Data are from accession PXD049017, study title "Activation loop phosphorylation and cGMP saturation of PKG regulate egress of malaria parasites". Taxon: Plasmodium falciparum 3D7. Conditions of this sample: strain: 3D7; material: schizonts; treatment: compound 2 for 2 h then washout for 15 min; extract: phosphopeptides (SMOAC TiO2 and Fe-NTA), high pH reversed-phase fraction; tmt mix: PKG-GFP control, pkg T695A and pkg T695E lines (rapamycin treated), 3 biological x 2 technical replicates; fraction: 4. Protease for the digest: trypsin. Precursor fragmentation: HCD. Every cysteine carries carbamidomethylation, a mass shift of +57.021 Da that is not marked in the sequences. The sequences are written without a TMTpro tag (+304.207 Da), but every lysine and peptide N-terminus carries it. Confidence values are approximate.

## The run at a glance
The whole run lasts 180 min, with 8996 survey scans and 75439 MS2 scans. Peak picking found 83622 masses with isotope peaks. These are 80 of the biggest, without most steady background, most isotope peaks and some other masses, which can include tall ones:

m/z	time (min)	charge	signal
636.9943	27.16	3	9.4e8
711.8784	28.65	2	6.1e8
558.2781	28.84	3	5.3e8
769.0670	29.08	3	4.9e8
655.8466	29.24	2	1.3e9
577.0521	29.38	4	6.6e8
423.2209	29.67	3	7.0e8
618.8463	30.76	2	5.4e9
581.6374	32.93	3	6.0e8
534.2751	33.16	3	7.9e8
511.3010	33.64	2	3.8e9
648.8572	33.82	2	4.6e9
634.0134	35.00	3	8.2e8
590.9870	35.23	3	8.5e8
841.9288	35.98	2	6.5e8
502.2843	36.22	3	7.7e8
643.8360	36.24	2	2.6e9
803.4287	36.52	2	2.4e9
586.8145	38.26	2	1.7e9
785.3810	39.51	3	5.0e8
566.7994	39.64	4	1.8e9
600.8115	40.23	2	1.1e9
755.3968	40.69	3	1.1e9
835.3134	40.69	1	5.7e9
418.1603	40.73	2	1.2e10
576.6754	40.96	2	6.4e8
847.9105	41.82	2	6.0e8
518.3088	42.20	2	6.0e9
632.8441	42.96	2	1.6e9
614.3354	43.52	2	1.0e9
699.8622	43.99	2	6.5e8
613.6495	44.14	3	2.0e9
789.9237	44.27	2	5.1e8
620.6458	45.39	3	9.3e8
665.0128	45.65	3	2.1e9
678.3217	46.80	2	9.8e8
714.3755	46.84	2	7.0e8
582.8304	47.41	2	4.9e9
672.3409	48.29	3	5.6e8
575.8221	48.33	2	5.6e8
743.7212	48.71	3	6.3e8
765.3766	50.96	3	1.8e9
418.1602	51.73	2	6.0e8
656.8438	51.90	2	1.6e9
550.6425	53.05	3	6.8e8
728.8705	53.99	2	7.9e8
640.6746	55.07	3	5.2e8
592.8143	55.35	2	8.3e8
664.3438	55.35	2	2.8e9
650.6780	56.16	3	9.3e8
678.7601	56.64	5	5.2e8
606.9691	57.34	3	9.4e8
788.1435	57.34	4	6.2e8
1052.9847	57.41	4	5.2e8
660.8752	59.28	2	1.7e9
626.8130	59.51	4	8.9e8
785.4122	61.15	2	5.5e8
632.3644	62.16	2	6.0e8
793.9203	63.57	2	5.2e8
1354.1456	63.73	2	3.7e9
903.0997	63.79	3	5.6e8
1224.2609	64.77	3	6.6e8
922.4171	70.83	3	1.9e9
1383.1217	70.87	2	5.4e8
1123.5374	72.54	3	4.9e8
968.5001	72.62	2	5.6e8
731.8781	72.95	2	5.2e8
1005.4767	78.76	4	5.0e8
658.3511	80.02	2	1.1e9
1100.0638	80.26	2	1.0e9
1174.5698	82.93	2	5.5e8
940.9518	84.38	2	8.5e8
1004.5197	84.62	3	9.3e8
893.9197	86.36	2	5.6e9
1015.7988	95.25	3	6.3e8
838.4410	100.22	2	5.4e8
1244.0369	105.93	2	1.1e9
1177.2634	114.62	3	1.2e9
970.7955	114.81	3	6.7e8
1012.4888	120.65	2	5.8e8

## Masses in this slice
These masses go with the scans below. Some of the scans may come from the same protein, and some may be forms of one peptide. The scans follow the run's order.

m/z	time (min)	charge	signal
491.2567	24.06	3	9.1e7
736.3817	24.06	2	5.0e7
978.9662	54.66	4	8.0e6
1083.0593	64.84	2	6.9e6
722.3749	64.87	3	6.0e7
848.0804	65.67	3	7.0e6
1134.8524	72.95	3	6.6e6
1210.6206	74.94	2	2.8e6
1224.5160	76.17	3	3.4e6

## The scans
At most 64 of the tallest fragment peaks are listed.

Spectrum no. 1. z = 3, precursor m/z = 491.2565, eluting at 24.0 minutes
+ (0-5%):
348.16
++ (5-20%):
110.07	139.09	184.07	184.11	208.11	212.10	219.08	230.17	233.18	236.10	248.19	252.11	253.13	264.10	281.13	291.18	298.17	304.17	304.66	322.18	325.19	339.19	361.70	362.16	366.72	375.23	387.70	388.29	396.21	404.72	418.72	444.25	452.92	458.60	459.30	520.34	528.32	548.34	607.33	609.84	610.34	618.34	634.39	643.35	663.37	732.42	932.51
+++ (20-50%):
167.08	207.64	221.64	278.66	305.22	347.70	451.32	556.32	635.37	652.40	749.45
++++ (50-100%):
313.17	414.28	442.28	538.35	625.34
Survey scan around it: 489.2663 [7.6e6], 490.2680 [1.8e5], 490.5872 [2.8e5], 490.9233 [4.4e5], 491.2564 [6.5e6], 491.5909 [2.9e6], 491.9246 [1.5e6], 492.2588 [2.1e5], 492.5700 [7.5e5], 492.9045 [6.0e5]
Possible peptides:
1. HNS[+79.9663]PNSK, 0.99
Fragment assignments: 451.32: y1, 538.35: y2, 652.40: y3, 749.45: y4, 375.23: y4++, 442.28: b1, 221.64: b1++, 556.32: b2, 278.66: b2++, 362.16: b3++, 520.34: y2-H2O, 634.39: y3-H2O, 635.37: y3-NH3, 732.42: y4-NH3, 366.72: y4-NH3++, 932.51: y6-H3PO4, 625.34: b3-H3PO4, 313.17: b3-H3PO4++, 361.70: b4-H3PO4++, 418.72: b5-H3PO4++, 414.28: a1, 528.32: a2, 458.60: p-H3PO4+++, 184.11: int(PN-CO), 212.10: int(PN), 110.07: imm(H), 305.22: tag ion

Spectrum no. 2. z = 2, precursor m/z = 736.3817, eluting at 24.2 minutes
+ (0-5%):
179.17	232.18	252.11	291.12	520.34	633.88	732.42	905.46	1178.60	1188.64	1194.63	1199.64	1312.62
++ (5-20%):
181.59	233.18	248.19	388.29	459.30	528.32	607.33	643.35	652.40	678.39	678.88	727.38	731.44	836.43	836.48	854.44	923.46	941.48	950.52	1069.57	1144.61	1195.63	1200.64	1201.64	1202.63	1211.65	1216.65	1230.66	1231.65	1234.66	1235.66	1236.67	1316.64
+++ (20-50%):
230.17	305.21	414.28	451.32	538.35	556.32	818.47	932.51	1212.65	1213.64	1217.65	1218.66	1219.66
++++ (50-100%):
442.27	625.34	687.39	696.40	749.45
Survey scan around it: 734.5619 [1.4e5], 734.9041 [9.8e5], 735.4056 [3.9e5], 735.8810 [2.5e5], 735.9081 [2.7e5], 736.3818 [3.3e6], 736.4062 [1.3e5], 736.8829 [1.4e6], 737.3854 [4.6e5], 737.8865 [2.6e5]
Same neutral mass as scan 1, in a different charge state and at about the same time. The peaks in common include scan 1's b1, b2, y1, y2, y3 and y4.
Possible peptides:
1. HNS[+79.9663]PNSK, 0.99
Fragment assignments: 451.32: y1, 538.35: y2, 652.40: y3, 749.45: y4, 442.27: b1, 556.32: b2, 520.34: y2-H2O, 731.44: y4-H2O, 732.42: y4-NH3, 818.47: y5-H3PO4, 932.51: y6-H3PO4, 625.34: b3-H3PO4, 836.43: b5-H3PO4, 923.46: b6-H3PO4, 414.28: a1, 528.32: a2, 687.39: p-H3PO4++, 727.38: p-H2O++, 305.21: tag ion

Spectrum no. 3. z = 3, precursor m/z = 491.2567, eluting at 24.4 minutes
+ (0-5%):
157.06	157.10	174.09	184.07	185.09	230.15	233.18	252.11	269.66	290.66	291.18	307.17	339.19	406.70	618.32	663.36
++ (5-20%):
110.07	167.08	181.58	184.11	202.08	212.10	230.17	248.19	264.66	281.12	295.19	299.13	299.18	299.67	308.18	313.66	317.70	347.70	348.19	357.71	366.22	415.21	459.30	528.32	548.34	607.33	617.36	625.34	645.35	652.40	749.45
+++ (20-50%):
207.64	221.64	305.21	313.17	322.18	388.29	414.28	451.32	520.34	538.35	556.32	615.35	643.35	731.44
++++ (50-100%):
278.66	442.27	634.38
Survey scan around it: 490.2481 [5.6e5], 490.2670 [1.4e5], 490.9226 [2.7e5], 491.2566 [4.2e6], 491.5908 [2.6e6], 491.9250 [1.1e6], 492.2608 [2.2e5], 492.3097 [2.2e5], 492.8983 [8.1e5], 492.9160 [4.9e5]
Same neutral mass as scan 2, at another charge and at about the same time. A modification may sit on another residue here, which would move the fragments between the two sites. The peaks in common include scan 2's b1, b2 and y1.
Possible peptides:
1. HNSPNS[+79.9663]K, 0.99
Fragment assignments: 451.32: y1, 618.32: y2, 415.21: y4++, 442.27: b1, 221.64: b1++, 556.32: b2, 278.66: b2++, 643.35: b3, 322.18: b3++, 520.34: y2-H3PO4, 634.38: y3-H3PO4, 317.70: y3-H3PO4++, 731.44: y4-H3PO4, 366.22: y4-H3PO4++, 406.70: y4-NH3++, 269.66: b2-H2O++, 625.34: b3-H2O, 313.17: b3-H2O++, 313.66: b3-NH3++, 414.28: a1, 528.32: a2, 615.35: a3, 157.10: int(SP-CO), 167.08: int(SP-H2O), 174.09: int(NS-CO), 184.07: int(NS-H2O), 184.11: int(PN-CO), 185.09: int(SP), 202.08: int(NS), 212.10: int(PN), 281.12: int(NSP-H2O), 299.13: int(NSP), 110.07: imm(H), 305.21: tag ion

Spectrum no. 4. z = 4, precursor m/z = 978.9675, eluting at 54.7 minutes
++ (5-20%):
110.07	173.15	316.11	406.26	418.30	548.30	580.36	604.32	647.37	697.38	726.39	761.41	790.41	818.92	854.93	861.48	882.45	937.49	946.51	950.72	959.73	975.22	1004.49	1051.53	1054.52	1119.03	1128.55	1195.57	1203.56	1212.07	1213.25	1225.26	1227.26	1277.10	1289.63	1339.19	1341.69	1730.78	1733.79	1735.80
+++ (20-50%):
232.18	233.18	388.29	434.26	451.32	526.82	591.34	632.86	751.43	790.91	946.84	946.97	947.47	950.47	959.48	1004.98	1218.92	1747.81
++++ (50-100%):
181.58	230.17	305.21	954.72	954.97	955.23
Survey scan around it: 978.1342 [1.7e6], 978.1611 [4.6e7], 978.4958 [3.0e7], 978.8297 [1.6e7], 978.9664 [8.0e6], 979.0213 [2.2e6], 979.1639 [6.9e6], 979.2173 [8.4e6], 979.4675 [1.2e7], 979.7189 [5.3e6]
Possible peptides:
1. EKGEET[+79.9663]EGEEVDEQGEIERNGEGNEK, 0.99
Fragment assignments: 451.32: y1, 580.36: y2, 751.43: y4, 937.49: y6, 1051.53: y7, 604.32: y8++, 882.45: y13++, 946.97: y14++, 1004.49: y15++, 434.26: b1, 526.82: b4++, 591.34: b5++, 632.86: b6-H3PO4++, 697.38: b7-H3PO4++, 790.41: b9-H3PO4++, 854.93: b10-H3PO4++, 1119.03: b15-H3PO4++, 406.26: a1, 316.11: int(GEE), 305.21: tag ion, 790.91: b9-H3PO4++ M+1, 947.47: y14++ M+1, 1004.98: y15++ M+1

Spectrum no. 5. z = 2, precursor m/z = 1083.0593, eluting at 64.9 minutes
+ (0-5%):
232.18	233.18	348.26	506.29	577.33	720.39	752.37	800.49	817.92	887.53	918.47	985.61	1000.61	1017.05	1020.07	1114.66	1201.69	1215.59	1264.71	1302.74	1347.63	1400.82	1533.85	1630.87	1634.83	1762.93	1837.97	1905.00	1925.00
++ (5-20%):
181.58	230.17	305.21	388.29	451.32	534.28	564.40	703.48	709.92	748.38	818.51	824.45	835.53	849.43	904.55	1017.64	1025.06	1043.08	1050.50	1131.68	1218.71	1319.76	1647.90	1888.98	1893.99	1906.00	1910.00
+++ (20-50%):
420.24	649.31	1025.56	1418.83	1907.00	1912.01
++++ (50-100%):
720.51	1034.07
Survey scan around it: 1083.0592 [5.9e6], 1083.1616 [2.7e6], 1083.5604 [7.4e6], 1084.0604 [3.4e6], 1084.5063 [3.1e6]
Possible peptides:
1. DNDVTSNLS[+79.9663]DRLK, 0.99
Fragment assignments: 451.32: y1, 564.40: y2, 720.51: y3, 835.53: y4, 420.24: b1, 534.28: b2, 649.31: b3, 748.38: b4, 849.43: b5, 1050.50: b7, 703.48: y3-NH3, 818.51: y4-NH3, 904.55: y5-H3PO4, 1017.64: y6-H3PO4, 1131.68: y7-H3PO4, 1218.71: y8-H3PO4, 1319.76: y9-H3PO4, 1418.83: y10-H3PO4, 709.92: y10-H3PO4++, 1533.85: y11-H3PO4, 1647.90: y12-H3PO4, 824.45: y12-H3PO4++, 1347.63: b10-H3PO4, 752.37: b11-H3PO4++, 506.29: a2, 720.39: a4, 1034.07: p-H3PO4++, 305.21: tag ion

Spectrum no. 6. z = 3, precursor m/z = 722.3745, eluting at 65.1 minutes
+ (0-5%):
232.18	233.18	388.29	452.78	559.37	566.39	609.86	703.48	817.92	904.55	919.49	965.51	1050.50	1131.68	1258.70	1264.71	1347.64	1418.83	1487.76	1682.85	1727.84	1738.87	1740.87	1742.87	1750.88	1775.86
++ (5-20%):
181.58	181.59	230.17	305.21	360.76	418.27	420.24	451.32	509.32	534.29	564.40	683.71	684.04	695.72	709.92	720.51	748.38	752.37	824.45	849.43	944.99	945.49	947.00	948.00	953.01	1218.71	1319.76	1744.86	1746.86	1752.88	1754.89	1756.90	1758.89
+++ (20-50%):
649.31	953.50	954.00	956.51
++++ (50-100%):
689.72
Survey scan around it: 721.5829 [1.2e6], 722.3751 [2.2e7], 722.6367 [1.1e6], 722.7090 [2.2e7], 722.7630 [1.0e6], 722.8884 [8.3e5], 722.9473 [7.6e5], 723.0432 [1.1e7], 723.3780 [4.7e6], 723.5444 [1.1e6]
The same neutral mass as scan 5, in a different charge state and at about the same time. Shared peaks include scan 5's b2, b3, b4, b5, b7, y1, y2 and y3.
Possible peptides:
1. DNDVTSNLS[+79.9663]DRLK, 0.99
Fragment assignments: 451.32: y1, 564.40: y2, 720.51: y3, 360.76: y3++, 418.27: y4++, 420.24: b1, 534.29: b2, 649.31: b3, 748.38: b4, 849.43: b5, 1050.50: b7, 703.48: y3-NH3, 904.55: y5-H3PO4, 452.78: y5-H3PO4++, 509.32: y6-H3PO4++, 1131.68: y7-H3PO4, 1218.71: y8-H3PO4, 609.86: y8-H3PO4++, 1319.76: y9-H3PO4, 1418.83: y10-H3PO4, 709.92: y10-H3PO4++, 824.45: y12-H3PO4++, 1347.64: b10-H3PO4, 752.37: b11-H3PO4++, 689.72: p-H3PO4+++, 305.21: tag ion

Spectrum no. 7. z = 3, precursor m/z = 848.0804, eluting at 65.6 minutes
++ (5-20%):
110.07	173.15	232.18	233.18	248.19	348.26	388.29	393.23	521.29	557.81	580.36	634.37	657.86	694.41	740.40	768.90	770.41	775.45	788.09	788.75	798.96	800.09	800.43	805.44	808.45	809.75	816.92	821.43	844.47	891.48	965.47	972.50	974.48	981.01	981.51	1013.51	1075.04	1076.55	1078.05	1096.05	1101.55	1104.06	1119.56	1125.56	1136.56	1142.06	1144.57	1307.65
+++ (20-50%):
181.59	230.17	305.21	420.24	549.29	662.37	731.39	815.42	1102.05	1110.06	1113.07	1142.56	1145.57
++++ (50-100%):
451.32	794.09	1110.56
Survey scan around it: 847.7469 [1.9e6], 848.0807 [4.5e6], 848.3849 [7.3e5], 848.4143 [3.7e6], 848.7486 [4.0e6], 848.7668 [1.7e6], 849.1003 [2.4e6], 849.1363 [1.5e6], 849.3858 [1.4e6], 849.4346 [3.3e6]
Possible peptides:
1. DELLS[+79.9663]NRNNFM[+15.9949]NNEK, 0.99
Fragment assignments: 451.32: y1, 580.36: y2, 694.41: y3, 808.45: y4, 420.24: b1, 549.29: b2, 662.37: b3, 775.45: b4, 891.48: y5-CH4SO, 844.47: b5-H3PO4, 557.81: b7-H3PO4++, 521.29: a2, 634.37: a3, 815.42: p-H3PO4+++, 305.21: tag ion

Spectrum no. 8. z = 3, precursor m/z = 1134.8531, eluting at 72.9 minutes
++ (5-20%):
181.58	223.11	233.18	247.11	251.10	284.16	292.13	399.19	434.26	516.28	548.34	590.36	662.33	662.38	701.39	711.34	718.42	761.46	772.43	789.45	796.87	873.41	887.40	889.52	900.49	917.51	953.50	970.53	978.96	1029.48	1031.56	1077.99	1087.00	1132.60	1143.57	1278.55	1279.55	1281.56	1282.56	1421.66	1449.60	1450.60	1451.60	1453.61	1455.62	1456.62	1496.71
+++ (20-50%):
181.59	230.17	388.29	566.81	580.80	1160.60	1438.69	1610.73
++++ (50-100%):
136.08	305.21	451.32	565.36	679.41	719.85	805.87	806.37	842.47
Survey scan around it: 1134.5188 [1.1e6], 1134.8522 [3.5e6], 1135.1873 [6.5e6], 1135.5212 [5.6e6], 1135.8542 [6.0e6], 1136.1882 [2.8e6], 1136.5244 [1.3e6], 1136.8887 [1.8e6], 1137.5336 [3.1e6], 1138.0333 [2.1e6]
Possible peptides:
1. ERQAQNEYDGDYIS[+79.9663]ESYQYNNK, 0.45
2. ERQAQNEYDGDYISES[+79.9663]YQYNNK, 0.40
3. ERQAQNEYDGDYISESY[+79.9663]QYNNK, 0.10
Localization is not certain.
Fragment assignments, taking the likeliest candidate: 451.32: y1, 565.36: y2, 679.41: y3, 842.47: y4, 970.53: y5, 434.26: b1, 590.36: b2, 718.42: b3, 789.45: b4, 917.51: b5, 1031.56: b6, 516.28: b6++, 1160.60: b7, 580.80: b7++, 662.33: b8++, 1438.69: b9, 719.85: b9++, 1610.73: b11, 805.87: b11++, 887.40: b12++, 548.34: y2-NH3, 662.38: y3-NH3, 953.50: y5-NH3, 806.37: y10-H2O++, 701.39: b3-NH3, 772.43: b4-NH3, 900.49: b5-NH3, 1143.57: b7-NH3, 1421.66: b9-NH3, 711.34: b9-NH3++, 796.87: b11-H2O++, 761.46: a4, 889.52: a5, 1132.60: a7, 223.11: int(SY-CO), 251.10: int(SY), 292.13: int(YQ), 136.08: imm(Y), 305.21: tag ion

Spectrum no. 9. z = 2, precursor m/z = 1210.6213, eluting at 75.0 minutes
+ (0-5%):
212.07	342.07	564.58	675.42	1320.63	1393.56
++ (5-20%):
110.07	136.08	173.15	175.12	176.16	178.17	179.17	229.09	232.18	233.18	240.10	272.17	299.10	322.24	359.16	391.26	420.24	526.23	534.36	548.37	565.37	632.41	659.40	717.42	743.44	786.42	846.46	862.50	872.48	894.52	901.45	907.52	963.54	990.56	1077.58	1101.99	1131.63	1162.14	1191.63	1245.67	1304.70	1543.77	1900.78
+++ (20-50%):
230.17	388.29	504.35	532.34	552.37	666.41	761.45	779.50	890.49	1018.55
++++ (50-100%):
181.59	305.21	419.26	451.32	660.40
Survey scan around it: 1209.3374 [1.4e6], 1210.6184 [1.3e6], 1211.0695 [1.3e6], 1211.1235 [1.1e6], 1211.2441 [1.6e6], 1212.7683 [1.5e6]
Possible peptides:
1. NLQTEQLNNS[+79.9663]DLNTK, 0.99
Fragment assignments: 451.32: y1, 552.37: y2, 666.41: y3, 779.50: y4, 894.52: y5, 419.26: b1, 532.34: b2, 660.40: b3, 761.45: b4, 890.49: b5, 1018.55: b6, 1131.63: b7, 1245.67: b8, 534.36: y2-H2O, 963.54: y6-H3PO4, 1077.58: y7-H3PO4, 1191.63: y8-H3PO4, 1304.70: y9-H3PO4, 743.44: b4-H2O, 872.48: b5-H2O, 1543.77: b11-H3PO4, 391.26: a1, 504.35: a2, 632.41: a3, 862.50: a5, 990.56: a6, 229.09: int(NN), 359.16: int(QTE), 305.21: tag ion

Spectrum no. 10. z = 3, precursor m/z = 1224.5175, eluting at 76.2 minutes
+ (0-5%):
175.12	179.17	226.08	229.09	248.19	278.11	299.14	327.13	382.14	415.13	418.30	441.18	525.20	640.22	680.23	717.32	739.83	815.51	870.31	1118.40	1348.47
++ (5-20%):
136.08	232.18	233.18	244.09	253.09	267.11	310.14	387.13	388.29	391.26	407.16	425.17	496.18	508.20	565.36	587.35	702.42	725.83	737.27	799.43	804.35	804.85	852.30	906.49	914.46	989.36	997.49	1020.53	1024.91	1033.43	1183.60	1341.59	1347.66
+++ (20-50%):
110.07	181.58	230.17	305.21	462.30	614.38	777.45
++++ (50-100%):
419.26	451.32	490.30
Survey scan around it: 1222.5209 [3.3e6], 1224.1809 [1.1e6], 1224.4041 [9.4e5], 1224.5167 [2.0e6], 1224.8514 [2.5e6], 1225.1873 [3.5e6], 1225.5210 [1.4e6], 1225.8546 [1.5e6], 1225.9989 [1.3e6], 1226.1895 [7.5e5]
Possible peptides:
1. NAPPDDT[+79.9663]NDDHENDNNYYYNEYYK, 0.99
Fragment assignments: 451.32: y1, 614.38: y2, 777.45: y3, 906.49: y4, 1020.53: y5, 1183.60: y6, 419.26: b1, 490.30: b2, 587.35: b3, 799.43: b5, 914.46: b6, 997.49: b7-H3PO4, 1341.59: b10-H3PO4, 739.83: b11-H3PO4++, 804.35: b12-H3PO4++, 391.26: a1, 462.30: a2, 226.08: int(EN-H2O), 229.09: int(NN), 244.09: int(EN), 253.09: int(DH), 267.11: int(HE), 278.11: int(NY), 299.14: int(YY-CO), 310.14: int(PPD), 327.13: int(YY), 382.14: int(DHE), 407.16: int(YNE), 425.17: int(PPDD), 441.18: int(NYY), 496.18: int(DHEN), 110.07: imm(H), 136.08: imm(Y), 305.21: tag ion, 804.85: b12-H3PO4++ M+1

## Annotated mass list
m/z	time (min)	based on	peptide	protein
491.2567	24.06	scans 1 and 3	HNS[+79.9663]PNSK	Uncharacterized protein (Q8IBL9)
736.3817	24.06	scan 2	HNS[+79.9663]PNSK	Uncharacterized protein (Q8IBL9)
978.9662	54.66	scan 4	EKGEET[+79.9663]EGEEVDEQGEIERNGEGNEK	Uncharacterized protein (Q8IBL9)
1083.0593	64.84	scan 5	DNDVTSNLS[+79.9663]DRLK	Uncharacterized protein (Q8IBL9)
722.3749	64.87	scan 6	DNDVTSNLS[+79.9663]DRLK	Uncharacterized protein (Q8IBL9)
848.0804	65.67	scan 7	DELLS[+79.9663]NRNNFM[+15.9949]NNEK	Uncharacterized protein (Q8IBL9)
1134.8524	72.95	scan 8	ERQAQNEYDGDYIS[+79.9663]ESYQYNNK (site uncertain)	Uncharacterized protein (Q8IBL9)
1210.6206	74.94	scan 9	NLQTEQLNNS[+79.9663]DLNTK	Uncharacterized protein (Q8IBL9)
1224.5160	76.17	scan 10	NAPPDDT[+79.9663]NDDHENDNNYYYNEYYK	Uncharacterized protein (Q8IBL9)

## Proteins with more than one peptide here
- Scans 1, 2, 3, 4, 5, 6, 7, 8, 9 and 10: 7 peptides of Uncharacterized protein (PF3D7_0723400, Q8IBL9). These scans cover residues 291-314, 349-370, 932-957, 974-988, 1238-1250, 1319-1325 and 1370-1384 of its 1422 residues.